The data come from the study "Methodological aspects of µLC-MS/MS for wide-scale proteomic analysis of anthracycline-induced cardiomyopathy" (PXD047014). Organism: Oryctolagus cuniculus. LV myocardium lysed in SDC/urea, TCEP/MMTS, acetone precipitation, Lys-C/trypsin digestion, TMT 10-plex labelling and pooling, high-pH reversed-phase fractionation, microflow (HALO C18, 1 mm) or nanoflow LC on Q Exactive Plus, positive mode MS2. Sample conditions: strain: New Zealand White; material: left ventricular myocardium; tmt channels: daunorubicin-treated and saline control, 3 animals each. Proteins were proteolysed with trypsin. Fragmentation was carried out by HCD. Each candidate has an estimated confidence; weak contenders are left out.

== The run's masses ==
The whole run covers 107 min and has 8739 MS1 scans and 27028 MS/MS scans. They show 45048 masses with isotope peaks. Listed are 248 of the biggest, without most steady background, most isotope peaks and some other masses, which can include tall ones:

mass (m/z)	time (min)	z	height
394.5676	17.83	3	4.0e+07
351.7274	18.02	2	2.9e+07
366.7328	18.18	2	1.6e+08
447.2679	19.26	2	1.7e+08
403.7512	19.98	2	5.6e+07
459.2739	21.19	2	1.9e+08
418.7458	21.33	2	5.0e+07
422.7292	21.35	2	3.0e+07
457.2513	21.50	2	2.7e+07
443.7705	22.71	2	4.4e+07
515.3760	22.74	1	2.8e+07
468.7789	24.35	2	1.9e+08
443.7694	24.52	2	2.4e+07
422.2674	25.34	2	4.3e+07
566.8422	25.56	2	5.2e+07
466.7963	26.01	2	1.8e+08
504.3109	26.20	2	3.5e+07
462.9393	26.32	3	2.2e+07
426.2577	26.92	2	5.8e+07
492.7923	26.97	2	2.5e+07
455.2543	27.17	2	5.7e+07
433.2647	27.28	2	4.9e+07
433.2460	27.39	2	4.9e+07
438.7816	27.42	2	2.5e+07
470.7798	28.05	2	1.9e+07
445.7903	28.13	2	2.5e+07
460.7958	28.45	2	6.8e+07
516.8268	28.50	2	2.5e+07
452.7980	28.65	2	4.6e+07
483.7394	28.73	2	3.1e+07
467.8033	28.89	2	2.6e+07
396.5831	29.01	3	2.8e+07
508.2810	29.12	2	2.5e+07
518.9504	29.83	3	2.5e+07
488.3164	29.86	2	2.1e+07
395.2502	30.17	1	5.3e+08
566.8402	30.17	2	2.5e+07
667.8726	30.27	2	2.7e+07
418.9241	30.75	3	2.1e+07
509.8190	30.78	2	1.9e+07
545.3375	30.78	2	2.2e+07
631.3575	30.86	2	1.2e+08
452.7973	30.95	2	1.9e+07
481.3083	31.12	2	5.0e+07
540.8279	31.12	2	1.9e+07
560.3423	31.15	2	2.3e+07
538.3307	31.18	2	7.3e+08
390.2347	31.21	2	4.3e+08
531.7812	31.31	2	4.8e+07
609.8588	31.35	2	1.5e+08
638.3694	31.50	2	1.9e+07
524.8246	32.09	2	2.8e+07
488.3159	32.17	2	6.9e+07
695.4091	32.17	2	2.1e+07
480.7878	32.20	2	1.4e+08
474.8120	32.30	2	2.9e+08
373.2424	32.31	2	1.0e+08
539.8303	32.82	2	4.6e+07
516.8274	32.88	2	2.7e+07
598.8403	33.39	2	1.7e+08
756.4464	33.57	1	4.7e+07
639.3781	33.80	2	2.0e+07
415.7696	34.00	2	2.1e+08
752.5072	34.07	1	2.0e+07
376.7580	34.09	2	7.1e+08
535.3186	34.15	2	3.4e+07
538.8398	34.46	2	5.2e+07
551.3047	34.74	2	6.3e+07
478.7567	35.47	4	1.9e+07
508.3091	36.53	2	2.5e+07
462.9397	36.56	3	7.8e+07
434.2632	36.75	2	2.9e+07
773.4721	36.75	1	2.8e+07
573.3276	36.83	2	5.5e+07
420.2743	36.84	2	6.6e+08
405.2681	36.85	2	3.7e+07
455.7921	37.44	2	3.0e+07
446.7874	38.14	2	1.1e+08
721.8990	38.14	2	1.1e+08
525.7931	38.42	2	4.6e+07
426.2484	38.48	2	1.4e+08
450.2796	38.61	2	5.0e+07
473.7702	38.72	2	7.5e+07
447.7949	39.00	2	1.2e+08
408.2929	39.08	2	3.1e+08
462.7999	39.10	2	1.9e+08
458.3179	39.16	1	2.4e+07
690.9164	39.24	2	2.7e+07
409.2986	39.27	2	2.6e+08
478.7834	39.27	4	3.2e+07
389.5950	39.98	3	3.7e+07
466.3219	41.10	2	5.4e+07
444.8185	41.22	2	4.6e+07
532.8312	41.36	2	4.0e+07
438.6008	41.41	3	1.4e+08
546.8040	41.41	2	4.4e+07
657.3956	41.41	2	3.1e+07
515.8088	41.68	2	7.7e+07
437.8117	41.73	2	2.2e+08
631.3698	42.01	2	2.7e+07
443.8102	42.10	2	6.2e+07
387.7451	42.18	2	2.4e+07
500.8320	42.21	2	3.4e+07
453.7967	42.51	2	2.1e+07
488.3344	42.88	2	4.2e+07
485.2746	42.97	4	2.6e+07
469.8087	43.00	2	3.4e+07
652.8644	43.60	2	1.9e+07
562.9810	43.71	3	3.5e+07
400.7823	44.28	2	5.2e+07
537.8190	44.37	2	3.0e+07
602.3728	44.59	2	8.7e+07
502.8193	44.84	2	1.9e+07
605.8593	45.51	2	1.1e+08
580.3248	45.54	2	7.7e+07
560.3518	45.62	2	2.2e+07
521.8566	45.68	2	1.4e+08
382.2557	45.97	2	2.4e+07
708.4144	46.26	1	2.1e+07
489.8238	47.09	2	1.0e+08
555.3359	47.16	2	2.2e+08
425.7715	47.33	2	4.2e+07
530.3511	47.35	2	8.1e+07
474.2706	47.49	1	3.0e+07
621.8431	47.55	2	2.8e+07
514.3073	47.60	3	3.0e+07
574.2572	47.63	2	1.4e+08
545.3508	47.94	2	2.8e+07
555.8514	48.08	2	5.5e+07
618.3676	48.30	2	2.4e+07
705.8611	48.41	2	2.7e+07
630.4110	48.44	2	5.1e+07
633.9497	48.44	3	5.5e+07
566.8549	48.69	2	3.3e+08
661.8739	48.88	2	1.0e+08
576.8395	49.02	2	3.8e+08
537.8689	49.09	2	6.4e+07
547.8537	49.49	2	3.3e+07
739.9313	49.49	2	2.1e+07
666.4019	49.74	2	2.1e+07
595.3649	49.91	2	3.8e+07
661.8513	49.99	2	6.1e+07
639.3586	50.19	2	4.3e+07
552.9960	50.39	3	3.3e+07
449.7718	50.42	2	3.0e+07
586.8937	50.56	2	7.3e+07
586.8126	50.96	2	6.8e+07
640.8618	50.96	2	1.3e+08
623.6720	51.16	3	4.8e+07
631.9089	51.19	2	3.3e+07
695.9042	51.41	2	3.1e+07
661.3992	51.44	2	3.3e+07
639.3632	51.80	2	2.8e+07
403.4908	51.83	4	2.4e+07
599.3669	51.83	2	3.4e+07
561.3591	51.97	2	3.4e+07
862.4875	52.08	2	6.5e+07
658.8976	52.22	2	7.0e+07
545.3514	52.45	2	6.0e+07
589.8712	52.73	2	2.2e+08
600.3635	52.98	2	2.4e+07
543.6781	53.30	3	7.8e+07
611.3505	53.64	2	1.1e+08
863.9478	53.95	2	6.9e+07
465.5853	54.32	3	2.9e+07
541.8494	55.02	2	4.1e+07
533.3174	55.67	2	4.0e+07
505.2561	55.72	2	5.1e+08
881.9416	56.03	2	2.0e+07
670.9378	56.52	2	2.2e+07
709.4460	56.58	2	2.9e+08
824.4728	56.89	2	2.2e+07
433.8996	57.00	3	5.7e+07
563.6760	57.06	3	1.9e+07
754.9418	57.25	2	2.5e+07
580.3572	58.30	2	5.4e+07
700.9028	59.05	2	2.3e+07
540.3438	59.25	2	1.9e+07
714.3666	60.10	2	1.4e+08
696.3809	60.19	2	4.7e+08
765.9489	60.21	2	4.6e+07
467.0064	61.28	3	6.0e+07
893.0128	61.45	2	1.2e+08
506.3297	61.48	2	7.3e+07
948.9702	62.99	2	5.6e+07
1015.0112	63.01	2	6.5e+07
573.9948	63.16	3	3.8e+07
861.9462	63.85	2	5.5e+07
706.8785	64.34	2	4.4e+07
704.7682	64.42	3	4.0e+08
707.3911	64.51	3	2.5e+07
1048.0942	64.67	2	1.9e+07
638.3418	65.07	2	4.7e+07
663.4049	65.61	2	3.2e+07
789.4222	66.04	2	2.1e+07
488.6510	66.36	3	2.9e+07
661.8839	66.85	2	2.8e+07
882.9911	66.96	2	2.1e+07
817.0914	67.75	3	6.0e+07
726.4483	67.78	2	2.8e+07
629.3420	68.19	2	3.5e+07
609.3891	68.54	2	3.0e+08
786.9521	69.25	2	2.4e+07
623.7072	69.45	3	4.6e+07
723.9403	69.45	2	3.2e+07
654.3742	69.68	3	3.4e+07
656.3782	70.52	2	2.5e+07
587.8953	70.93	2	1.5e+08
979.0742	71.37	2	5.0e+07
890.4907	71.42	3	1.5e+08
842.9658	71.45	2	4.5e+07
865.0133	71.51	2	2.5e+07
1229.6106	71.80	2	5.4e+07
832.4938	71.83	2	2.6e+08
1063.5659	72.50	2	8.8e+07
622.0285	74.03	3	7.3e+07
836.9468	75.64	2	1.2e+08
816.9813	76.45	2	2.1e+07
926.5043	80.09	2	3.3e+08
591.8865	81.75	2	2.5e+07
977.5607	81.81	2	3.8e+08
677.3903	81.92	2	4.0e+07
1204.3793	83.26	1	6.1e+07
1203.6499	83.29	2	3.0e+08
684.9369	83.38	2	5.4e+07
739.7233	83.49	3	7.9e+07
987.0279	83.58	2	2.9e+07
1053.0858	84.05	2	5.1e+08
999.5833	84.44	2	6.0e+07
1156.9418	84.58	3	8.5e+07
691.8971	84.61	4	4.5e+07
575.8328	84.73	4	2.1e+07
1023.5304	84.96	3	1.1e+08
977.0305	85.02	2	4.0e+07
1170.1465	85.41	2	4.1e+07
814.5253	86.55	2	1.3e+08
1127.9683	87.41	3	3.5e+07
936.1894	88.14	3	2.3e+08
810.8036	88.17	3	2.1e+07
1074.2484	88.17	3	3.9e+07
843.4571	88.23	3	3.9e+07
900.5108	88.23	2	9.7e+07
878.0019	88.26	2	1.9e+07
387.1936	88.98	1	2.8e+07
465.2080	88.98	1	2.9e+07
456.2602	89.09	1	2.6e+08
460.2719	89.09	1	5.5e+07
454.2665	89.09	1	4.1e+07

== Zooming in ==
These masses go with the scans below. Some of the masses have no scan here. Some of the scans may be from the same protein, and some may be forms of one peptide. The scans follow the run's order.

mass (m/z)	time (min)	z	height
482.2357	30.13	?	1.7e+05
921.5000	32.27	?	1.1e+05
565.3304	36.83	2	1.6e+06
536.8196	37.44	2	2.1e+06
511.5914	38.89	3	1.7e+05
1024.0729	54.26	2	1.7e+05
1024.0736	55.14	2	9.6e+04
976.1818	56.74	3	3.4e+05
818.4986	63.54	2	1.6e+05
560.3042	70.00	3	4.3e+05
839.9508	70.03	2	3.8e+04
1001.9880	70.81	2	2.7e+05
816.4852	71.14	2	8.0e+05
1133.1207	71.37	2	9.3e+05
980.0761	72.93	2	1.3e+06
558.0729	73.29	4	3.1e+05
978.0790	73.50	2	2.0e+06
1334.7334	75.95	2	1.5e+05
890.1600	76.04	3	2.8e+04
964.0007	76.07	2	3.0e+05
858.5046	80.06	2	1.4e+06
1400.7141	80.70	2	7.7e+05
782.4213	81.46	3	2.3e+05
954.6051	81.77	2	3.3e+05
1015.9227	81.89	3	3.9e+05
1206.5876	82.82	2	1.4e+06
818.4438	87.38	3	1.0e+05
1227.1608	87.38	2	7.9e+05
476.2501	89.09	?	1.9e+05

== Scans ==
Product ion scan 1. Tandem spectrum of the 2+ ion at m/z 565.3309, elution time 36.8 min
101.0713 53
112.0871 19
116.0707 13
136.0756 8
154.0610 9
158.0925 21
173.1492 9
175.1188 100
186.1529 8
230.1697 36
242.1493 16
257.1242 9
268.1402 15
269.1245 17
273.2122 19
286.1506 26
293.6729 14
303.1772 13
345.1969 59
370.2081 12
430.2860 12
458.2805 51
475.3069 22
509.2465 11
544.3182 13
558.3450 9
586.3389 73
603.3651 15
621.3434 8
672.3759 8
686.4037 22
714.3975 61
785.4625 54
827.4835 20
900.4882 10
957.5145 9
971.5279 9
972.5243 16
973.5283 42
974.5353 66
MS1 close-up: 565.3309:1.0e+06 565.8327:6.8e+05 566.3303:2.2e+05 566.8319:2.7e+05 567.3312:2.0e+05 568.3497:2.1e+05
Top candidate: (+229.16)-DLQQLQR - 90%
Source protein: Glutathione peroxidase (GPX7, G1SST7)
Peaks accounted for:
101.0713: Imm-Q
112.0871: Imm-R-NH3
158.0925: y1-NH3+
175.1188: y1+
230.1697: cleaved tag
242.1493: int LQ
257.1242: int QQ
286.1506: y2-NH3+
303.1772: y2+
345.1969: b1+
370.2081: int LQQ
430.2860: a2+
458.2805: b2+
544.3182: y4+
558.3450: a3+
586.3389: b3+
672.3759: y5+
686.4037: a4+
714.3975: b4+
785.4625: y6+
827.4835: b5+

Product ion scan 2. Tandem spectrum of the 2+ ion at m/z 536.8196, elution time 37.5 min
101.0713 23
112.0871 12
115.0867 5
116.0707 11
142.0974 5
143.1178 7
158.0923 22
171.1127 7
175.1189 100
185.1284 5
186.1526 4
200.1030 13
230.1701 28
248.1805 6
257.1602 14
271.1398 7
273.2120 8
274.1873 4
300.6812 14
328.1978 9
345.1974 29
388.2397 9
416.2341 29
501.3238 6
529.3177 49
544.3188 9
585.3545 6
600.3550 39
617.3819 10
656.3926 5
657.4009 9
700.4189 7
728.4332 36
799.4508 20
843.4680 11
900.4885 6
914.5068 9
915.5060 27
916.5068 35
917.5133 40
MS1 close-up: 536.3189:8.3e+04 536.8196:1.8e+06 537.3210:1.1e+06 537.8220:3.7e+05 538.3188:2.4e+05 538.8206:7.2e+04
Top candidate: (+229.16)-DAIAQAVR - 99%
Source protein: Transketolase (TKT, G1TAH7)
Peaks accounted for:
101.0713: Imm-Q
112.0871: Imm-R-NH3
143.1178: int AV-CO
158.0923: y1-NH3+
171.1127: int AV
175.1189: y1+
185.1284: int AI
200.1030: int AQ
230.1701: cleaved tag
257.1602: y2-NH3+
271.1398: int AQA
274.1873: y2+
328.1978: y3-NH3+
345.1974: b1+
388.2397: a2+
416.2341: b2+
501.3238: a3+
529.3177: b3+
544.3188: y5+
600.3550: b4+
657.4009: y6+
799.4508: b6+

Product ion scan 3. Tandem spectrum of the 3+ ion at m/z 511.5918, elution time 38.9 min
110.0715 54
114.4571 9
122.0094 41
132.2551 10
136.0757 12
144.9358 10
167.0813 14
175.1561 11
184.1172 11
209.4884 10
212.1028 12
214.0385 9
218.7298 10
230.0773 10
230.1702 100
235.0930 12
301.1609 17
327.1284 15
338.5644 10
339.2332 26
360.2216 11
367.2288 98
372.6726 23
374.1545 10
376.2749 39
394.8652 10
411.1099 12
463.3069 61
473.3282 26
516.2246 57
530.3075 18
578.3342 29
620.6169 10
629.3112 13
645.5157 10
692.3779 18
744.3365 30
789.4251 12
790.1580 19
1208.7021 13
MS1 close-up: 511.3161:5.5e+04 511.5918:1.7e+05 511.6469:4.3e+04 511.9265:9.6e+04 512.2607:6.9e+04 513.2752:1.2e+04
Top candidate: (+229.16)-HC(+45.99)IDPNDSK(+229.16) - 99%
Source protein: Prostaglandin E synthase 3 (PTGES3, G1TGF1)
Peaks accounted for:
110.0715: Imm-H
184.1172: b1++
212.1028: int PN
230.0773: int ND
230.1702: cleaved tag
327.1284: int DPN
339.2332: a1+
367.2288: b1+
372.6726: b4++
376.2749: y1+
463.3069: y2+
516.2246: b2+
578.3342: y3+
629.3112: b3+
692.3779: y4+
744.3365: b4+
789.4251: y5+

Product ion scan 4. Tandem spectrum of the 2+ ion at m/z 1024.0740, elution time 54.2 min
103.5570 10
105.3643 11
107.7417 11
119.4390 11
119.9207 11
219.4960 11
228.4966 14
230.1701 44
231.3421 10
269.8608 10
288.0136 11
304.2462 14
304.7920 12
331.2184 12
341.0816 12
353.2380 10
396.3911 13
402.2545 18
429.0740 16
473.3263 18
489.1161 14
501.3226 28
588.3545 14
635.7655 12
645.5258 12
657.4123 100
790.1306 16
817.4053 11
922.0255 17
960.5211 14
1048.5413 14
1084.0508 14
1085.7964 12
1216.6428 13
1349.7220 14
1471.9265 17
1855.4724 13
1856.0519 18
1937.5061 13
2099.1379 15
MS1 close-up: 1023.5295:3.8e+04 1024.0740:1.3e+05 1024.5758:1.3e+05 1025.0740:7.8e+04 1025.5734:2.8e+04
Top candidate: (+229.16)-TAVSVTGN(+0.98)DITTPPSK(+229.16) - 50% / something unlisted - 50%
Source protein: Microtubule-associated protein (MAP4, A0A5F9CXY5), if the peptide is right
Peaks accounted for:
230.1701: cleaved tag
331.2184: b1+
402.2545: b2+
473.3263: a3+
501.3226: b3+
588.3545: b4+
657.4123: y4+
960.5211: b8+

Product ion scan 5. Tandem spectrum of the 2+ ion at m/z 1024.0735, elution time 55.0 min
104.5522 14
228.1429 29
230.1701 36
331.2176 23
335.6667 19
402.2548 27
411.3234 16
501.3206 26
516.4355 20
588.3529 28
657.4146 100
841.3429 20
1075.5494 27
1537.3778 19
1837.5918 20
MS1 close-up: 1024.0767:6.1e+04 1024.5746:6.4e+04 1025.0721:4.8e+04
Top candidate: (+229.16)-TAVSVTGN(+0.98)DITTPPSK(+229.16) - 75% / something unlisted - 25%
Source protein: Microtubule-associated protein (MAP4, A0A5F9CXY5), if the peptide is right
Peaks accounted for:
230.1701: cleaved tag
331.2176: b1+
402.2548: b2+
501.3206: b3+
588.3529: b4+
657.4146: y4+
1075.5494: b9+

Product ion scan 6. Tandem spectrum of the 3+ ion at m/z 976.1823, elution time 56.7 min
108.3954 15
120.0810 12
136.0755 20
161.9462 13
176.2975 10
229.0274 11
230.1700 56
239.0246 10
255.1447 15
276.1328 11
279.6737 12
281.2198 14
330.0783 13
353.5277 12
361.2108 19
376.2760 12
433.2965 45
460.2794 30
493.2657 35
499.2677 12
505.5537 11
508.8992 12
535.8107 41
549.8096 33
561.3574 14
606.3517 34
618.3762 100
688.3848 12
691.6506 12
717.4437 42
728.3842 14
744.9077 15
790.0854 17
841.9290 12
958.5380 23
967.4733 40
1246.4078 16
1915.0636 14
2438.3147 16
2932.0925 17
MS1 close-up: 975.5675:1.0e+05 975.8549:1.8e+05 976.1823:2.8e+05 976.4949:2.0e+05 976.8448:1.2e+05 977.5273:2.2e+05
Top candidate: (+229.16)-TSRPENAIIYNNSEDFQVGQGK(+229.16) selected as M+1 - 90%
Source protein: Transketolase (TKT, G1TAH7)
Peaks accounted for:
120.0810: Imm-F
136.0755: Imm-Y
230.1700: cleaved tag
276.1328: int FQ
376.2760: y1+
433.2965: y2+
493.2657: b7++
549.8096: b8++
561.3574: y3+
606.3517: b9++
618.3762: y4+
717.4437: y5+
744.9077: b11++
967.4733: b15++

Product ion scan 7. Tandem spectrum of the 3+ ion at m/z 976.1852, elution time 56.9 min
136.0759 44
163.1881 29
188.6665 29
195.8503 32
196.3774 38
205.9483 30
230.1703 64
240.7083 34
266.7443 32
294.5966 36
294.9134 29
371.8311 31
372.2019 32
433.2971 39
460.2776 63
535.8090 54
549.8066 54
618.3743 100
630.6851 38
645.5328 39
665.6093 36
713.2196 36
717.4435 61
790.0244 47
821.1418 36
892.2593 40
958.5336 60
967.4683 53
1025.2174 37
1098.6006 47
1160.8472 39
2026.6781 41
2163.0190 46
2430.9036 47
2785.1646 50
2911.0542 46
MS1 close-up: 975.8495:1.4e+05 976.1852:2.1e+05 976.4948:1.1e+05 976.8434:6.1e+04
Top candidate: (+229.16)-TSRPENAIIYNNSEDFQVGQGK(+229.16) selected as M+1 - 60% / something unlisted - 40%
Source protein: Transketolase (TKT, G1TAH7), if the peptide is right
Peaks accounted for:
136.0759: Imm-Y
230.1703: cleaved tag
433.2971: y2+
549.8066: b8++
618.3743: y4+
717.4435: y5+
967.4683: b15++
1098.6006: b8+

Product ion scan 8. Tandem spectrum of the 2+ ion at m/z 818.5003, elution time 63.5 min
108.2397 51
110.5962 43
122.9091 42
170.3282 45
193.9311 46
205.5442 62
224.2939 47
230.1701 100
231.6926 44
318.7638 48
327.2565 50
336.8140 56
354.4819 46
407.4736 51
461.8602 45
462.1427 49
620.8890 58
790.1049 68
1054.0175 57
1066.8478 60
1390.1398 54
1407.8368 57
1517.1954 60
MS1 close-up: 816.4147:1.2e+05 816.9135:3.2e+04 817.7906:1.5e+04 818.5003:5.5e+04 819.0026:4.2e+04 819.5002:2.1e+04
Top candidate: unassigned

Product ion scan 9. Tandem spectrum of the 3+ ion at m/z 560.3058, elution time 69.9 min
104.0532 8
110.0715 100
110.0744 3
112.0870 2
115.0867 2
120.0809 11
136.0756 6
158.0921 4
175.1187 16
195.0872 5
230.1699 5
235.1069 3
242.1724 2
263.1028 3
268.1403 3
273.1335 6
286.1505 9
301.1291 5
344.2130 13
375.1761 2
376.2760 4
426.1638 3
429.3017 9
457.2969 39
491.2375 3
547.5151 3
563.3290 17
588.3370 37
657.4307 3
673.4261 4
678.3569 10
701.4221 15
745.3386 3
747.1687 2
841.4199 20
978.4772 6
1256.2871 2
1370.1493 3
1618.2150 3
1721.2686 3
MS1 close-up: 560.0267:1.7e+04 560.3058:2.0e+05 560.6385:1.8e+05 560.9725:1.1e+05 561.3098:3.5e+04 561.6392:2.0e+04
Top candidate: (+229.16)-NLMLHYDFLQR - 99%
Source protein: Complement component C8 beta chain (C8B, P98137)
Peaks accounted for:
104.0532: Imm-M
110.0715: Imm-H
112.0870: Imm-R-NH3
120.0809: Imm-F
136.0756: Imm-Y
158.0921: y1-NH3+
175.1187: y1+
230.1699: cleaved tag
235.1069: int DF-CO
263.1028: int DF
273.1335: int HY-CO
286.1505: y2-NH3+
301.1291: int HY
344.2130: b1+
426.1638: int YDF
429.3017: a2+
457.2969: b2+
563.3290: y4+
588.3370: b3+
673.4261: a4+
678.3569: y5+
701.4221: b4+
841.4199: y6+
978.4772: y7+

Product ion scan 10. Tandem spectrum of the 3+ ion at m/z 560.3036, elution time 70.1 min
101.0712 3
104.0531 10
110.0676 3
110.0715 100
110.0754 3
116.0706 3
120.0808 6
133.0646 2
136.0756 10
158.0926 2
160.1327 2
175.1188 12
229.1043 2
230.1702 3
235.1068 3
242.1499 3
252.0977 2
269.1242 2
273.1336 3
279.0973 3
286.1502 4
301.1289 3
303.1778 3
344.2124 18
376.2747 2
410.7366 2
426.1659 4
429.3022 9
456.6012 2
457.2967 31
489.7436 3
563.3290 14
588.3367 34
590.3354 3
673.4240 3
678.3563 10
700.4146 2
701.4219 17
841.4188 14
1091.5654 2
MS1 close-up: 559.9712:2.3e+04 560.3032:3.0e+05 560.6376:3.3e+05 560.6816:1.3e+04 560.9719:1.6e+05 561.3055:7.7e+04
Same precursor as scan 9 and at about the same time. Shared peaks include scan 9's b1+, b2+, b3+, b4+, y1+, y4+, y5+ and y6+.
Top candidate: (+229.16)-NLMLHYDFLQR - 99%
Source protein: Complement component C8 beta chain (C8B, P98137)
Peaks accounted for:
101.0712: Imm-Q
104.0531: Imm-M
110.0715: Imm-H
120.0808: Imm-F
136.0756: Imm-Y
158.0926: y1-NH3+
175.1188: y1+
230.1702: cleaved tag
242.1499: int LQ
273.1336: int HY-CO
279.0973: int YD
286.1502: y2-NH3+
301.1289: int HY
303.1778: y2+
344.2124: b1+
410.7366: b5-H2O++
426.1659: int YDF
429.3022: a2+
457.2967: b2+
489.7436: y7++
563.3290: y4+
588.3367: b3+
673.4240: a4+
678.3563: y5+
701.4219: b4+
841.4188: y6+
1091.5654: y8+

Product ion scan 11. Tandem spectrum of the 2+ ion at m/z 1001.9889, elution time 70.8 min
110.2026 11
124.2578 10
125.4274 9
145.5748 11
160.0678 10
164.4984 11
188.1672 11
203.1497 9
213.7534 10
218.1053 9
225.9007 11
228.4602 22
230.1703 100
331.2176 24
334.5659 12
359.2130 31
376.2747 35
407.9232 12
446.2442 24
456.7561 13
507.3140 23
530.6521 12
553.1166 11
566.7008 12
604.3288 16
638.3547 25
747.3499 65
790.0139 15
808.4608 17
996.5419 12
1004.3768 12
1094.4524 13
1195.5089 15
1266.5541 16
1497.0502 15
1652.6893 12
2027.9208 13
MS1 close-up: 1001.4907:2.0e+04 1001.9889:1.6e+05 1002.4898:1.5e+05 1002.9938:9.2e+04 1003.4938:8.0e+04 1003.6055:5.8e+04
Top candidate: (+229.16)-ESWDMESTAVMMK(+229.16) - 99%
Source protein: Microtubule-associated protein (MAP4, A0A5F9CXY5)
Peaks accounted for:
230.1703: cleaved tag
331.2176: a1+
359.2130: b1+
376.2747: y1+
446.2442: b2+
507.3140: y2+
604.3288: a3+
638.3547: y3+
747.3499: b4+
808.4608: y5+
996.5419: y7+
1094.4524: b7+
1195.5089: b8+
1266.5541: b9+

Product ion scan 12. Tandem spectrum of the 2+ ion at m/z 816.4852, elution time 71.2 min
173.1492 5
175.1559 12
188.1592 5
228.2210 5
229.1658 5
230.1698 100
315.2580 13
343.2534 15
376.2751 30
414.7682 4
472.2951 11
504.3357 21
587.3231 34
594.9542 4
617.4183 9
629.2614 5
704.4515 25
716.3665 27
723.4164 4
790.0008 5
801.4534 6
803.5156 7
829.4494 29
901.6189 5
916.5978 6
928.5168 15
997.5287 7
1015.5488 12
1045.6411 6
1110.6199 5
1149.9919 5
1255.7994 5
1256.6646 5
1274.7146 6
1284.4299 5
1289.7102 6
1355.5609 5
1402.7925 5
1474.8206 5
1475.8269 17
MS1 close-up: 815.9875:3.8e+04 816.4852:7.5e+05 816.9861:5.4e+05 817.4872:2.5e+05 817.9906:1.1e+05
Top candidate: (+229.16)-LEDELVSLQK(+229.16) - 99%
Source protein: Tropomyosin alpha-1 chain (TPM1, P58772)
Peaks accounted for:
230.1698: cleaved tag
315.2580: a1+
343.2534: b1+
376.2751: y1+
472.2951: b2+
504.3357: y2+
587.3231: b3+
617.4183: y3+
704.4515: y4+
716.3665: b4+
801.4534: a5+
803.5156: y5+
829.4494: b5+
916.5978: y6+
928.5168: b6+
997.5287: b7-H2O+
1015.5488: b7+
1045.6411: y7+
1110.6199: b8-H2O+
1289.7102: y9+

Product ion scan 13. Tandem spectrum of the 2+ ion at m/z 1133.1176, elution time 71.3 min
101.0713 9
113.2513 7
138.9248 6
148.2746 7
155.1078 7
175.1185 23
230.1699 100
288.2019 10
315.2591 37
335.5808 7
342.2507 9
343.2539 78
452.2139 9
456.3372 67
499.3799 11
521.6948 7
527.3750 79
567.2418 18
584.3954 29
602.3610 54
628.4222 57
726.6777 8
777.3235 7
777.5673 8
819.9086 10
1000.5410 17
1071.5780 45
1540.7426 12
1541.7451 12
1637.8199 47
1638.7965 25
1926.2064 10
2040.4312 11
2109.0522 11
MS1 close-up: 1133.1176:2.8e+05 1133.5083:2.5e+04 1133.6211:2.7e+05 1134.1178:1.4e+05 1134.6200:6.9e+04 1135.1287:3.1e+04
Top candidate: (+229.16)-ILATPPQEDAPSVDISNIR - 99%
Source protein: Transketolase (TKT, G1TAH7)
Peaks accounted for:
101.0713: Imm-Q
175.1185: y1+
230.1699: cleaved tag
288.2019: y2+
315.2591: a1+
343.2539: b1+
452.2139: int PPQE
456.3372: b2+
499.3799: a3+
527.3750: b3+
567.2418: int PPQED
602.3610: y5+
628.4222: b4+
1000.5410: y9+
1071.5780: y10+
1637.8199: y15+

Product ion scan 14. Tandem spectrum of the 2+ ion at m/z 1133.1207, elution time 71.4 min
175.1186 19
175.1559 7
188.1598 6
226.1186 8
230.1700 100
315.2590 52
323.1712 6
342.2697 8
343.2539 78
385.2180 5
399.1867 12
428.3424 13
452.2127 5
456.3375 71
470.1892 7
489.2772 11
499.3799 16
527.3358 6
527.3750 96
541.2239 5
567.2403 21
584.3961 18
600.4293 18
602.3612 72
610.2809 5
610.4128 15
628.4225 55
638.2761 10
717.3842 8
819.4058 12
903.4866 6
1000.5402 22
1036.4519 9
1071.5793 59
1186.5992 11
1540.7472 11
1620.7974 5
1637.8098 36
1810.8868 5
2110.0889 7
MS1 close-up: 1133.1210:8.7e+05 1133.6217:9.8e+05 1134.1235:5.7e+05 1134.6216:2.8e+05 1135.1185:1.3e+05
Same precursor as scan 13 and at about the same time. The peaks in common include scan 13's b2+, b3+, b4+, y1+, y5+, y9+, y10+ and y15+.
Top candidate: (+229.16)-ILATPPQEDAPSVDISNIR - 99%
Source protein: Transketolase (TKT, G1TAH7)
Peaks accounted for:
175.1186: y1+
226.1186: int PQ
230.1700: cleaved tag
315.2590: a1+
323.1712: int PPQ
343.2539: b1+
385.2180: y3-NH3+
399.1867: int PSVD
428.3424: a2+
452.2127: int PPQE
456.3375: b2+
470.1892: int PQED
489.2772: y4+
499.3799: a3+
527.3750: b3+
541.2239: int PQEDA
567.2403: int PPQED
600.4293: a4+
602.3612: y5+
610.4128: b4-H2O+
628.4225: b4+
638.2761: int PPQEDA
717.3842: y6+
819.4058: y15++
903.4866: y8+
1000.5402: y9+
1071.5793: y10+
1186.5992: y11+
1540.7472: y14+
1620.7974: y15-NH3+
1637.8098: y15+

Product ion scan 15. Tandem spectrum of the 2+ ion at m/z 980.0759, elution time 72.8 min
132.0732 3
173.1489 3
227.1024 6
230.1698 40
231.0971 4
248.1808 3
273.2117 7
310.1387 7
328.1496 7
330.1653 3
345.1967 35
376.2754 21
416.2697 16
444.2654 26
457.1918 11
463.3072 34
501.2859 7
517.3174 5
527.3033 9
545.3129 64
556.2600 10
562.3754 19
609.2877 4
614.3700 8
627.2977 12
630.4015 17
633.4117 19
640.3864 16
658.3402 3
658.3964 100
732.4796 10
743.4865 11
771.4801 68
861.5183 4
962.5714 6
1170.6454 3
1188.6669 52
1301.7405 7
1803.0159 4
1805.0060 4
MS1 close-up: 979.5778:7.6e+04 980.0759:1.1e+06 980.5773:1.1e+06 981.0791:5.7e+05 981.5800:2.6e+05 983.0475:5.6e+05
Top candidate: (+229.16)-DVTLIPETEVAVSK(+229.16) - 99%
Source protein: Microtubule-associated protein (MAP4, A0A5F9CXY5)
Peaks accounted for:
227.1024: int PE
230.1698: cleaved tag
231.0971: int ET
310.1387: int PET-H2O
328.1496: int PET
330.1653: int TEV
345.1967: b1+
376.2754: y1+
416.2697: a2+
444.2654: b2+
457.1918: int PETE
463.3072: y2+
517.3174: a3+
527.3033: b3-H2O+
545.3129: b3+
556.2600: int PETEV
562.3754: y3+
627.2977: int PETEVA
630.4015: a4+
633.4117: y4+
640.3864: b4-H2O+
658.3964: b4+
732.4796: y5+
743.4865: a5+
771.4801: b5+
861.5183: y6+
962.5714: y7+
1170.6454: y9-H2O+
1188.6669: y9+
1301.7405: y10+

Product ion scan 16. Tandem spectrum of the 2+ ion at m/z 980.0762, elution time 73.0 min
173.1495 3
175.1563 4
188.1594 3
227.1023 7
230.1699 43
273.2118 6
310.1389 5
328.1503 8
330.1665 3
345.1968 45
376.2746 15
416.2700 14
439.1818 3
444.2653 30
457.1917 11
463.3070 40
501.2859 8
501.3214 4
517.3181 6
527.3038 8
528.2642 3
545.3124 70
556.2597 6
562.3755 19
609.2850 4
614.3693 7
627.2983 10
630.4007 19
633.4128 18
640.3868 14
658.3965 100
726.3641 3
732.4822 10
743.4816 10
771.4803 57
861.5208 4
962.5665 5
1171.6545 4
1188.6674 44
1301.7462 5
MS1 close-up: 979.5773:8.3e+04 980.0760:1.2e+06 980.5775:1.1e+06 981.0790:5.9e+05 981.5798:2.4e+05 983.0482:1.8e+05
Same precursor as scan 15 and at about the same time. Shared peaks include that scan's y2+, y3+, y4+, y5+, y6+, y7+, y9+ and y10+.
Top candidate: (+229.16)-DVTLIPETEVAVSK(+229.16) - 99%
Source protein: Microtubule-associated protein (MAP4, A0A5F9CXY5)
Peaks accounted for:
227.1023: int PE
230.1699: cleaved tag
310.1389: int PET-H2O
328.1503: int PET
330.1665: int TEV
345.1968: b1+
376.2746: y1+
416.2700: a2+
444.2653: b2+
457.1917: int PETE
463.3070: y2+
517.3181: a3+
527.3038: b3-H2O+
545.3124: b3+
556.2597: int PETEV
562.3755: y3+
627.2983: int PETEVA
630.4007: a4+
633.4128: y4+
640.3868: b4-H2O+
658.3965: b4+
732.4822: y5+
743.4816: a5+
771.4803: b5+
861.5208: y6+
962.5665: y7+
1188.6674: y9+
1301.7462: y10+

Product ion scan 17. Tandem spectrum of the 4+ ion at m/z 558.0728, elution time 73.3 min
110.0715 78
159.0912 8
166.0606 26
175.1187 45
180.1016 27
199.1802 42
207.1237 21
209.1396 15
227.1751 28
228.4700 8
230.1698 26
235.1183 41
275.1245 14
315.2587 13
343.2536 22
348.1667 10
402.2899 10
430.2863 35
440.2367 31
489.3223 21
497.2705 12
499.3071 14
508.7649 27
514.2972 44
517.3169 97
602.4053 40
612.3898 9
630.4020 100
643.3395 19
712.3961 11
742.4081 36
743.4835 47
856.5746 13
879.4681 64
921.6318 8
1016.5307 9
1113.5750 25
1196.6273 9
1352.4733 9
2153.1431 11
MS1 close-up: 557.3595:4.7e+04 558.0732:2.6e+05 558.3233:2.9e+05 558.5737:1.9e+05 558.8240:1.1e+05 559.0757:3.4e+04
Top candidate: (+229.16)-LSSLIIIM(+15.99)PHHVEPLER - 99%
Source protein: Serpin domain-containing protein (A0A5F9C4W7)
Peaks accounted for:
110.0715: Imm-H
175.1187: y1+
199.1802: int LI-CO
207.1237: int PH-CO
227.1751: int LI
230.1698: cleaved tag
235.1183: int PH
275.1245: int HH
315.2587: a1+
343.2536: b1+
402.2899: a2+
430.2863: b2+
440.2367: y7++
489.3223: a3+
497.2705: y4-NH3+
499.3071: b3-H2O+
508.7649: y8++
514.2972: y4+
517.3169: b3+
602.4053: a4+
612.3898: b4-H2O+
630.4020: b4+
643.3395: y5+
742.4081: y6+
743.4835: b5+
856.5746: b6+
879.4681: y7+
1016.5307: y8+
1113.5750: y9+

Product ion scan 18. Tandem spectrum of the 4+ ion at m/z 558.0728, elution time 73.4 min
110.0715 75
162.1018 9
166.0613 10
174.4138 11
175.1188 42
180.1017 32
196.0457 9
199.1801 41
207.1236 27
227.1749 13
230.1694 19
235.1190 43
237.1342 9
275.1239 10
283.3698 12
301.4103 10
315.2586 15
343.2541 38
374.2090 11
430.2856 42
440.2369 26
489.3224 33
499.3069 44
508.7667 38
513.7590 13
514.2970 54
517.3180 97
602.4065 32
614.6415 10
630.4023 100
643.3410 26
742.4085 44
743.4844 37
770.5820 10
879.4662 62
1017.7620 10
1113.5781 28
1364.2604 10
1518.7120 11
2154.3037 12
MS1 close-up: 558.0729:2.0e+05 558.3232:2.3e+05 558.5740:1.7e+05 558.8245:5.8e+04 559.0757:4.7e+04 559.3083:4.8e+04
The same precursor as scan 17 and at about the same time. Shared peaks include scan 17's y1+, y4+, y5+, y6+, y7+, y7++, y8++ and y9+.
Top candidate: (+229.16)-LSSLIIIM(+15.99)PHHVEPLER - 99%
Source protein: Serpin domain-containing protein (A0A5F9C4W7)
Peaks accounted for:
110.0715: Imm-H
175.1188: y1+
199.1801: int LI-CO
207.1236: int PH-CO
227.1749: int LI
230.1694: cleaved tag
235.1190: int PH
237.1342: int HV
275.1239: int HH
315.2586: a1+
343.2541: b1+
374.2090: int IIM(+15.99)
430.2856: b2+
440.2369: y7++
489.3224: a3+
499.3069: b3-H2O+
508.7667: y8++
514.2970: y4+
517.3180: b3+
602.4065: a4+
630.4023: b4+
643.3410: y5+
742.4085: y6+
743.4844: b5+
879.4662: y7+
1113.5781: y9+

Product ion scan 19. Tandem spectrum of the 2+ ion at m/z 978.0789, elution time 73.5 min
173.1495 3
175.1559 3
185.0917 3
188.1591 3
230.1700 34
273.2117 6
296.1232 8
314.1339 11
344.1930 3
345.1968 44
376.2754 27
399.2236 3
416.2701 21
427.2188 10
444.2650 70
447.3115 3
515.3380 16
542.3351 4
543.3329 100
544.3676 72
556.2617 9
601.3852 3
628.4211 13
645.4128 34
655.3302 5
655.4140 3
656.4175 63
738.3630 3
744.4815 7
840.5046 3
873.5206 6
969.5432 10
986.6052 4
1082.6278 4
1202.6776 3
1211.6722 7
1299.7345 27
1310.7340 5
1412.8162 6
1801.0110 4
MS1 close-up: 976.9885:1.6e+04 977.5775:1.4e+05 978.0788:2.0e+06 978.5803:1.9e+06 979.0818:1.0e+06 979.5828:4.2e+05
Top candidate: (+229.16)-DVVLPSEIEVTPAK(+229.16) - 99%
Source protein: Microtubule-associated protein (MAP4, A0A5F9CXY5)
Peaks accounted for:
185.0917: int PS
230.1700: cleaved tag
296.1232: int PSE-H2O
314.1339: int PSE
345.1968: b1+
376.2754: y1+
416.2701: a2+
427.2188: int LPSE
444.2650: b2+
447.3115: y2+
515.3380: a3+
543.3329: b3+
544.3676: y3+
556.2617: int PSEIE
628.4211: a4+
645.4128: y4+
655.3302: int PSEIEV
656.4175: b4+
744.4815: y5+
840.5046: b6+
873.5206: y6+
969.5432: b7+
986.6052: y7+
1082.6278: b8+
1202.6776: y9+
1211.6722: b9+
1299.7345: y10+
1310.7340: b10+
1412.8162: y11+

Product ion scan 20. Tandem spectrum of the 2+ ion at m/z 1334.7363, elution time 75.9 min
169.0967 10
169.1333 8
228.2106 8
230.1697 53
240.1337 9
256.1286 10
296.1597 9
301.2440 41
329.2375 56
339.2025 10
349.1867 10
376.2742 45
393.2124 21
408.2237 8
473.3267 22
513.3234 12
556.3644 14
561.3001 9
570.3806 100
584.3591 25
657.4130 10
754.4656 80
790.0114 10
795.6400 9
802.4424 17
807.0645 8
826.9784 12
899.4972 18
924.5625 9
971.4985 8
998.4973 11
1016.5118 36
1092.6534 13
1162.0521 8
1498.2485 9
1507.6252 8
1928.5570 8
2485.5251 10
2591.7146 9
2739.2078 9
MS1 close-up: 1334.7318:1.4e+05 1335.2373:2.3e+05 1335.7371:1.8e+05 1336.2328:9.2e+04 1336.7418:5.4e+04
Top candidate: (+229.16)-VPSAPVSC(+45.99)PPPTPAPAAVPSPPK(+229.16) - 99%
Source protein: BAG cochaperone 3 (BAG3, G1T1S7)
Peaks accounted for:
169.0967: int AP
230.1697: cleaved tag
240.1337: int APA
256.1286: int PSA
296.1597: int PPT
301.2440: a1+
329.2375: b1+
339.2025: int PAAV
376.2742: y1+
393.2124: int PPPT
408.2237: int PAPAA
473.3267: y2+
513.3234: b3+
556.3644: a4+
561.3001: int PPPTPA
570.3806: y3+
584.3591: b4+
657.4130: y4+
754.4656: y5+
826.9784: y15++
924.5625: y7+
998.4973: b8-H2O+
1016.5118: b8+
1092.6534: y9+

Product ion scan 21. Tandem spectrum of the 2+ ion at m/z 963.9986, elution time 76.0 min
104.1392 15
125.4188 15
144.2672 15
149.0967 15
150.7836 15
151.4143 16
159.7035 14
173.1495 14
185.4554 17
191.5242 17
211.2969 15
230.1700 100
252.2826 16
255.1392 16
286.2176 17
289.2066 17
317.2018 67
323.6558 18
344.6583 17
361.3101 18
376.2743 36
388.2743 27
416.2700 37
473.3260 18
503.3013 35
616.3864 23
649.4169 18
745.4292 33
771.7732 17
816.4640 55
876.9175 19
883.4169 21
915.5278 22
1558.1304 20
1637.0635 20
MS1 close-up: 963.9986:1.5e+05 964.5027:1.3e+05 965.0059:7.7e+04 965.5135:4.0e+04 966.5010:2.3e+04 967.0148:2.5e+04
Top candidate: (+229.16)-SVSLEAVESAAC(+45.99)EK(+229.16) - 99%
Source protein: Microtubule-associated protein (MAP4, A0A5F9CXY5)
Peaks accounted for:
230.1700: cleaved tag
289.2066: a1+
317.2018: b1+
376.2743: y1+
388.2743: a2+
416.2700: b2+
503.3013: b3+
616.3864: b4+
745.4292: b5+
816.4640: b6+
883.4169: y6+
915.5278: b7+

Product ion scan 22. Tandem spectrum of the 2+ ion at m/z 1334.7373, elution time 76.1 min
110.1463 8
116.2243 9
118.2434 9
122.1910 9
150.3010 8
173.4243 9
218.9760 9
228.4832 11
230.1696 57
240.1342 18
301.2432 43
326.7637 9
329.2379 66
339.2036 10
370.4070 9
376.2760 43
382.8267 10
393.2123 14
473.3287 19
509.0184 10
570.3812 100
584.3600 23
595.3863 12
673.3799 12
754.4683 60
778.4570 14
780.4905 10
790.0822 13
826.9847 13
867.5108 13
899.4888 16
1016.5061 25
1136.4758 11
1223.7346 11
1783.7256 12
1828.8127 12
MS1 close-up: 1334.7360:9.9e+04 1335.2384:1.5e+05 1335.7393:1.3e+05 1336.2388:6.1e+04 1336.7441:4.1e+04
The same precursor as scan 20 and at about the same time. The peaks in common include scan 20's b1+, b4+, b8+, y1+, y2+, y3+, y5+ and y15++.
Top candidate: (+229.16)-VPSAPVSC(+45.99)PPPTPAPAAVPSPPK(+229.16) - 90%
Source protein: BAG cochaperone 3 (BAG3, G1T1S7)
Peaks accounted for:
230.1696: cleaved tag
240.1342: int APA
301.2432: a1+
329.2379: b1+
339.2036: int PAAV
376.2760: y1+
393.2123: int PPPT
473.3287: y2+
570.3812: y3+
584.3600: b4+
754.4683: y5+
778.4570: y14++
780.4905: b6+
826.9847: y15++
867.5108: b7+
1016.5061: b8+

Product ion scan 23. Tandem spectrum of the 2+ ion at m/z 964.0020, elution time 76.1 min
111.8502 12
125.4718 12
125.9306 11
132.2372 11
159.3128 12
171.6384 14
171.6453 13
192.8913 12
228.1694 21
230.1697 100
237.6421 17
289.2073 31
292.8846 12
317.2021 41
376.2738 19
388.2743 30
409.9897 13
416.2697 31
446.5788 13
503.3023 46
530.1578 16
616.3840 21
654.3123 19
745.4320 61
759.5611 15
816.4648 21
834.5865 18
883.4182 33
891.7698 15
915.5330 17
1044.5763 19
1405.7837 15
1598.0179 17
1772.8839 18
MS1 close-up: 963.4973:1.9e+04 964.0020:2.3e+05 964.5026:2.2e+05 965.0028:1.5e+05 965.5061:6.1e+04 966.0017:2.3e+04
Same precursor as scan 21 and at about the same time. Recurring here: that scan's b2+, b3+, b4+, b5+, b6+, b7+, y1+ and y6+.
Top candidate: (+229.16)-SVSLEAVESAAC(+45.99)EK(+229.16) - 99%
Source protein: Microtubule-associated protein (MAP4, A0A5F9CXY5)
Peaks accounted for:
230.1697: cleaved tag
289.2073: a1+
317.2021: b1+
376.2738: y1+
388.2743: a2+
416.2697: b2+
503.3023: b3+
616.3840: b4+
654.3123: y3+
745.4320: b5+
816.4648: b6+
883.4182: y6+
915.5330: b7+
1044.5763: b8+

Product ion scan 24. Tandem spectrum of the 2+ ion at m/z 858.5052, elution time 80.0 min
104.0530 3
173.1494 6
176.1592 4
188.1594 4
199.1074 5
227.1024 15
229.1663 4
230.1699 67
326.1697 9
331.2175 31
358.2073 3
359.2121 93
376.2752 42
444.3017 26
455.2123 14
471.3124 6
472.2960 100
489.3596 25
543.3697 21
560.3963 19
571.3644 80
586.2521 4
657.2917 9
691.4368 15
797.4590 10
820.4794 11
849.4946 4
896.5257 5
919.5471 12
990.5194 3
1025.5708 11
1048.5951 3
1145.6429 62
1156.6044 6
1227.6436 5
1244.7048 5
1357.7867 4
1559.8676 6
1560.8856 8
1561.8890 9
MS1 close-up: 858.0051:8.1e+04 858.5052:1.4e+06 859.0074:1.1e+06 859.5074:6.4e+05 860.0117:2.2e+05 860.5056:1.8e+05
Top candidate: (+229.16)-EIVPEVEMALK(+229.16) - 99%
Source protein: Microtubule-associated protein (MAP4, A0A5F9CXY5)
Peaks accounted for:
104.0530: Imm-M
199.1074: int PE-CO
227.1024: int PE
230.1699: cleaved tag
326.1697: int VPE
331.2175: a1+
359.2121: b1+
376.2752: y1+
444.3017: a2+
455.2123: int PEVE
472.2960: b2+
489.3596: y2+
543.3697: a3+
560.3963: y3+
571.3644: b3+
586.2521: int PEVEM
657.2917: int PEVEMA
691.4368: y4+
797.4590: b5+
820.4794: y5+
849.4946: p-H2O++
896.5257: b6+
919.5471: y6+
1025.5708: b7+
1048.5951: y7+
1145.6429: y8+
1156.6044: b8+
1227.6436: b9+
1244.7048: y9+
1357.7867: y10+

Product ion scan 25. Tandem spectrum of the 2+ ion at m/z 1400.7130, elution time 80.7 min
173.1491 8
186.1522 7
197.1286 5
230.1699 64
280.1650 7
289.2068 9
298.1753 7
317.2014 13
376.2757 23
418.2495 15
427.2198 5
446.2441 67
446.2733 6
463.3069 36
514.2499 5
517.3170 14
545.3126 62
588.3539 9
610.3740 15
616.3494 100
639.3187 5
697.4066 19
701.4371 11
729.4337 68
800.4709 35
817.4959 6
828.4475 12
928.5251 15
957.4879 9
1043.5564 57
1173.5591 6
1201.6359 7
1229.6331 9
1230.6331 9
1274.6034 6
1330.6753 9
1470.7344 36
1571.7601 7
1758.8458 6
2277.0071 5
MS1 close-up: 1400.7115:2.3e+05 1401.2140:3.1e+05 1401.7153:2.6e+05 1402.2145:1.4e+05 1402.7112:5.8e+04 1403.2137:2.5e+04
Top candidate: (+229.16)-SEVALAQDWTPVTESEMSFSK(+229.16) - 99%
Source protein: Microtubule-associated protein (MAP4, A0A5F9CXY5)
Peaks accounted for:
197.1286: int PV
230.1699: cleaved tag
280.1650: int TPV-H2O
289.2068: a1+
298.1753: int TPV
317.2014: b1+
376.2757: y1+
418.2495: a2+
427.2198: int PVTE
446.2441: b2+
463.3069: y2+
514.2499: int PVTES
517.3170: a3+
545.3126: b3+
588.3539: a4+
610.3740: y3+
616.3494: b4+
697.4066: y4+
701.4371: a5+
729.4337: b5+
800.4709: b6+
828.4475: y5+
928.5251: b7+
957.4879: y6+
1043.5564: b8+
1173.5591: y8+
1201.6359: a9+
1229.6331: b9+
1230.6331: b9+ isotope
1274.6034: y9+
1330.6753: b10+
1470.7344: y11+

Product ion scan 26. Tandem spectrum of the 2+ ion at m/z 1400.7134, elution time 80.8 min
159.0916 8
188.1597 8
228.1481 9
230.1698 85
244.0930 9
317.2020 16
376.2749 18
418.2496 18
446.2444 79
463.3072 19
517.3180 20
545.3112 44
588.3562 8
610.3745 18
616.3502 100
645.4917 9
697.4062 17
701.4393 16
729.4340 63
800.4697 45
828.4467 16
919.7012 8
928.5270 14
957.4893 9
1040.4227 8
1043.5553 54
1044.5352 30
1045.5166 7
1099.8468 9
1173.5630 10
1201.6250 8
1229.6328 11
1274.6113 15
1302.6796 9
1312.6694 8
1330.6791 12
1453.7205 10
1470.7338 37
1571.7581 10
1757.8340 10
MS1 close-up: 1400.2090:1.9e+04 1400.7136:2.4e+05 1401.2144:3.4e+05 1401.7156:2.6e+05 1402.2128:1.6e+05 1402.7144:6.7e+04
The same precursor as scan 25 and at about the same time. The peaks in common include that scan's y2+, y3+, y4+, y5+, y6+, y8+, y9+ and y11+.
Top candidate: (+229.16)-SEVALAQDWTPVTESEMSFSK(+229.16) - 99%
Source protein: Microtubule-associated protein (MAP4, A0A5F9CXY5)
Peaks accounted for:
159.0916: Imm-W
230.1698: cleaved tag
244.0930: int QD
317.2020: b1+
376.2749: y1+
418.2496: a2+
446.2444: b2+
463.3072: y2+
517.3180: a3+
545.3112: b3+
588.3562: a4+
610.3745: y3+
616.3502: b4+
697.4062: y4+
701.4393: a5+
729.4340: b5+
800.4697: b6+
828.4467: y5+
928.5270: b7+
957.4893: y6+
1043.5553: b8+
1173.5630: y8+
1229.6328: b9+
1274.6113: y9+
1302.6796: a10+
1312.6694: b10-H2O+
1330.6791: b10+
1470.7338: y11+

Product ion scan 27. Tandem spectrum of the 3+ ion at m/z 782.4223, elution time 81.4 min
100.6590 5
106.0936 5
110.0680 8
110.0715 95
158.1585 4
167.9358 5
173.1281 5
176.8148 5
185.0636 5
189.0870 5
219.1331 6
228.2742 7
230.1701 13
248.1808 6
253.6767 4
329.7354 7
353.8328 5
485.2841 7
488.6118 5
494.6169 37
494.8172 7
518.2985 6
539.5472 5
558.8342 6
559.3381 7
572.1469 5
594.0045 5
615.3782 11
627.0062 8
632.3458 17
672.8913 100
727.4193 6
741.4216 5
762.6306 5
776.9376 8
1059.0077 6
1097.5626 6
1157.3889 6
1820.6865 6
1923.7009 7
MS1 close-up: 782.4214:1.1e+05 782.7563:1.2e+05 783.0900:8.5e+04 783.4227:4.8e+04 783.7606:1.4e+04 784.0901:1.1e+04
Top candidate: (+229.16)-K(+229.16)AISEELDHALNDMTSI - 75% / something unlisted - 25%
Source protein: Tropomyosin alpha-1 chain (TPM1, P58772), if the peptide is right
Peaks accounted for:
110.0715: Imm-H
189.0870: int TS
219.1331: y2+
230.1701: cleaved tag
329.7354: b2++
558.8342: b6++
559.3381: b6++ isotope
615.3782: b7++
672.8913: b8++
741.4216: b9++
776.9376: b10++

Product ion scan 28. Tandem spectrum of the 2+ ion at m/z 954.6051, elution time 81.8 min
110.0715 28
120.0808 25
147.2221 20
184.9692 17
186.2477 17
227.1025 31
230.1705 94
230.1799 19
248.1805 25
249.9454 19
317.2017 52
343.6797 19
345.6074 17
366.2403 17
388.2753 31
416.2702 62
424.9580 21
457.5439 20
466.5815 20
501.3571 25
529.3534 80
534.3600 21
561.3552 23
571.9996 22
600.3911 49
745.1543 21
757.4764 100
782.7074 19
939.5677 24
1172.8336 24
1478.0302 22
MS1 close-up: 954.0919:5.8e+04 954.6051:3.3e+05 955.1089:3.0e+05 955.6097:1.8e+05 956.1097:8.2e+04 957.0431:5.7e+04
Top candidate: (+229.16)-SVIAPELVIPVGQK(+229.16) - 99%
Source protein: Microtubule-associated protein (MAP4, A0A5F9CXY5)
Peaks accounted for:
227.1025: int PE
230.1705: cleaved tag
317.2017: b1+
388.2753: a2+
416.2702: b2+
501.3571: a3+
529.3534: b3+
561.3552: y3+
600.3911: b4+
757.4764: y5+
939.5677: b7+

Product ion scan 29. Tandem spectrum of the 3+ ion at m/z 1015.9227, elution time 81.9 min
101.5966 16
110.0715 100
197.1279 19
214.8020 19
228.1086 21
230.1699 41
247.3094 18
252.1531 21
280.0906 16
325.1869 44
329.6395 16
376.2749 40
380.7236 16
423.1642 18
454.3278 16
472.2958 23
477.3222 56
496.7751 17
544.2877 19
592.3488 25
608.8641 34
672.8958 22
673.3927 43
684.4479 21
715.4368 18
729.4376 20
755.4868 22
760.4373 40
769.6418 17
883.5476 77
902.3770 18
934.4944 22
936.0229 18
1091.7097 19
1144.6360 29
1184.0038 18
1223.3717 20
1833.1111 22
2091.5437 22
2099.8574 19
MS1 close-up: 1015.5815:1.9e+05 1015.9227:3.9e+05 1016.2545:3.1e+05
Top candidate: (+229.16)-ELLVAQHPVQLVGSLSPLSSPADTK(+229.16) selected as M+1 - 99%
Source protein: Apoptotic chromatin condensation inducer in the nucleus (ACIN1, G1SFW9)
Peaks accounted for:
110.0715: Imm-H
197.1279: int PV
230.1699: cleaved tag
325.1869: int PVQ
376.2749: y1+
380.7236: y5++
472.2958: b2+
477.3222: y2+
592.3488: y3+
608.8641: b9++
672.8958: b10++
673.3927: b10++ isotope
684.4479: b4+
729.4376: b11++
755.4868: b5+
760.4373: y5+
883.5476: b6+
934.4944: y7+
1144.6360: y9+

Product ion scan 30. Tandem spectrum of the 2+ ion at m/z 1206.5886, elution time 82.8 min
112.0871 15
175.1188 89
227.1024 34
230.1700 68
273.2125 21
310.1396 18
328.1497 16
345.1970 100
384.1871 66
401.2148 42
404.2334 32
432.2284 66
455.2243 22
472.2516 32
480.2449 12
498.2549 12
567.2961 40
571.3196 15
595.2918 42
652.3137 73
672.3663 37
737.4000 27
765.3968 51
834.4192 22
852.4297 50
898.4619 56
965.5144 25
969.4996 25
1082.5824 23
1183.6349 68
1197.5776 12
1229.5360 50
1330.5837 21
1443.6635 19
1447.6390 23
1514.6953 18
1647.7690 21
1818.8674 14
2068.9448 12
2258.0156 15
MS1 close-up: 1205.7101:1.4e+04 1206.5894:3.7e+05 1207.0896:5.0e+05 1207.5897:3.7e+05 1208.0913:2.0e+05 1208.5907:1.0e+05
Top candidate: (+229.16)-DSYGLSLC(+45.99)DTLAPETVAPER - 99%
Source protein: Microtubule-associated protein (MAP4, A0A5F9CXY5)
Peaks accounted for:
112.0871: Imm-R-NH3
175.1188: y1+
227.1024: int PE
230.1700: cleaved tag
310.1396: int PET-H2O
328.1497: int PET
345.1970: b1+
384.1871: y3-NH3+
401.2148: y3+
404.2334: a2+
432.2284: b2+
455.2243: y4-NH3+
472.2516: y4+
498.2549: int PETVA
567.2961: a3+
571.3196: y5+
595.2918: b3+
652.3137: b4+
672.3663: y6+
737.4000: a5+
765.3968: b5+
834.4192: b6-H2O+
852.4297: b6+
898.4619: y8+
965.5144: b7+
969.4996: y9+
1082.5824: y10+
1183.6349: y11+
1197.5776: p-H2O++
1229.5360: b9+
1330.5837: b10+
1443.6635: b11+
1514.6953: b12+
1647.7690: y15+

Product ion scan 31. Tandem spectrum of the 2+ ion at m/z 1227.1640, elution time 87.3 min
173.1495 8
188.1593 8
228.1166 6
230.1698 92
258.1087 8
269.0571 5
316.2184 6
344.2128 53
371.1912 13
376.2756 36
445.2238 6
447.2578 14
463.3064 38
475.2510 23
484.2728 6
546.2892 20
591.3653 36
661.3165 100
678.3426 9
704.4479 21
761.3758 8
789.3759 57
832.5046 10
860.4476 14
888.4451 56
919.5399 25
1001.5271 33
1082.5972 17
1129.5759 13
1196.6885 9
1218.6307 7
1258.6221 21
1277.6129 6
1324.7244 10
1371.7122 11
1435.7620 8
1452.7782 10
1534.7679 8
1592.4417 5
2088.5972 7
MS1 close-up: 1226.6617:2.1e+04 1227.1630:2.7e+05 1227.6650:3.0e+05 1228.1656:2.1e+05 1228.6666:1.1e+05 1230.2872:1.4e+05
Top candidate: (+229.16)-NMADQVIQEIYSQIQSK(+229.16) - 99%
Source protein: Transketolase (TKT, G1TAH7)
Peaks accounted for:
230.1698: cleaved tag
258.1087: int QE
316.2184: a1+
344.2128: b1+
371.1912: int IQE
376.2756: y1+
447.2578: a2+
463.3064: y2+
475.2510: b2+
484.2728: int IQEI
546.2892: b3+
591.3653: y3+
661.3165: b4+
704.4479: y4+
761.3758: a5+
789.3759: b5+
832.5046: y5+
860.4476: a6+
888.4451: b6+
919.5399: y6+
1001.5271: b7+
1082.5972: y7+
1129.5759: b8+
1218.6307: p-NH3++
1258.6221: b9+
1324.7244: y9+
1371.7122: b10+
1435.7620: y10-NH3+
1452.7782: y10+
1534.7679: b11+

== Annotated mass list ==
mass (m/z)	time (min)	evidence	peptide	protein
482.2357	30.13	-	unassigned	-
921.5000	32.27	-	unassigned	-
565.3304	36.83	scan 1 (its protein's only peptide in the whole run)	(+229.16)-DLQQLQR	GPX7 (rests on one peptide)
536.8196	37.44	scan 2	(+229.16)-DAIAQAVR	TKT
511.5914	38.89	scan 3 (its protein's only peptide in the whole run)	(+229.16)-HC(+45.99)IDPNDSK(+229.16)	PTGES3 (rests on one peptide)
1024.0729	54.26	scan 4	(+229.16)-TAVSVTGN(+0.98)DITTPPSK(+229.16) (uncertain)	MAP4, if the peptide is right
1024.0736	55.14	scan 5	(+229.16)-TAVSVTGN(+0.98)DITTPPSK(+229.16) (uncertain)	MAP4, if the peptide is right
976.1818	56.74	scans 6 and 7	(+229.16)-TSRPENAIIYNNSEDFQVGQGK(+229.16) selected as M+1	TKT
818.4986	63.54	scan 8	unassigned	-
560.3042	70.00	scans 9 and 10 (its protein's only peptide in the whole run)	(+229.16)-NLMLHYDFLQR	C8B (rests on one peptide)
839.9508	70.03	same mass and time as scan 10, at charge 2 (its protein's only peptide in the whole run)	(+229.16)-NLMLHYDFLQR	C8B (rests on one peptide)
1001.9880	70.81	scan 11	(+229.16)-ESWDMESTAVMMK(+229.16)	MAP4
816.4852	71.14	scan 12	(+229.16)-LEDELVSLQK(+229.16)	TPM1
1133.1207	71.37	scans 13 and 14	(+229.16)-ILATPPQEDAPSVDISNIR	TKT
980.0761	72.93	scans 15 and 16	(+229.16)-DVTLIPETEVAVSK(+229.16)	MAP4
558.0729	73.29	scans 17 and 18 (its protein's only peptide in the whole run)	(+229.16)-LSSLIIIM(+15.99)PHHVEPLER	Serpin domain-containing protein (A0A5F9C4W7) (rests on one peptide)
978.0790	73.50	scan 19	(+229.16)-DVVLPSEIEVTPAK(+229.16)	MAP4
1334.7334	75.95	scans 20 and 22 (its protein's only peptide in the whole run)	(+229.16)-VPSAPVSC(+45.99)PPPTPAPAAVPSPPK(+229.16)	BAG3 (rests on one peptide)
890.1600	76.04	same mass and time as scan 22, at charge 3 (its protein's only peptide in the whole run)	(+229.16)-VPSAPVSC(+45.99)PPPTPAPAAVPSPPK(+229.16)	BAG3 (rests on one peptide)
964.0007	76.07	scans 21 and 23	(+229.16)-SVSLEAVESAAC(+45.99)EK(+229.16)	MAP4
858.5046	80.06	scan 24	(+229.16)-EIVPEVEMALK(+229.16)	MAP4
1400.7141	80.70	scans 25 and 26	(+229.16)-SEVALAQDWTPVTESEMSFSK(+229.16)	MAP4
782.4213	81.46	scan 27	(+229.16)-K(+229.16)AISEELDHALNDMTSI (uncertain)	TPM1, if the peptide is right
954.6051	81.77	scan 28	(+229.16)-SVIAPELVIPVGQK(+229.16)	MAP4
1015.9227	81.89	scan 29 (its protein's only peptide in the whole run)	(+229.16)-ELLVAQHPVQLVGSLSPLSSPADTK(+229.16) selected as M+1	ACIN1 (rests on one peptide)
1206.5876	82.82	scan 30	(+229.16)-DSYGLSLC(+45.99)DTLAPETVAPER	MAP4
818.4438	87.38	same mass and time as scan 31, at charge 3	(+229.16)-NMADQVIQEIYSQIQSK(+229.16)	TKT
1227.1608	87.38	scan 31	(+229.16)-NMADQVIQEIYSQIQSK(+229.16)	TKT
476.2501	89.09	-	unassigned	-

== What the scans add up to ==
- Scans 2, 6, 13, 14 and 31: 4 peptides of Transketolase (TKT, G1TAH7). These scans cover residues 265-281, 284-302, 472-493 and 610-617 of its 623 residues. Scan 7 may belong here too.
- Scans 11, 15, 16, 19, 21, 23, 24, 25, 26, 28 and 30: 8 peptides of Microtubule-associated protein (MAP4, A0A5F9CXY5). These scans cover residues 289-308, 442-462, 502-515, 546-556, 647-660, 741-754, 871-883 and 1531-1544 of its 2376 residues. Scans 4 and 5 may belong here too.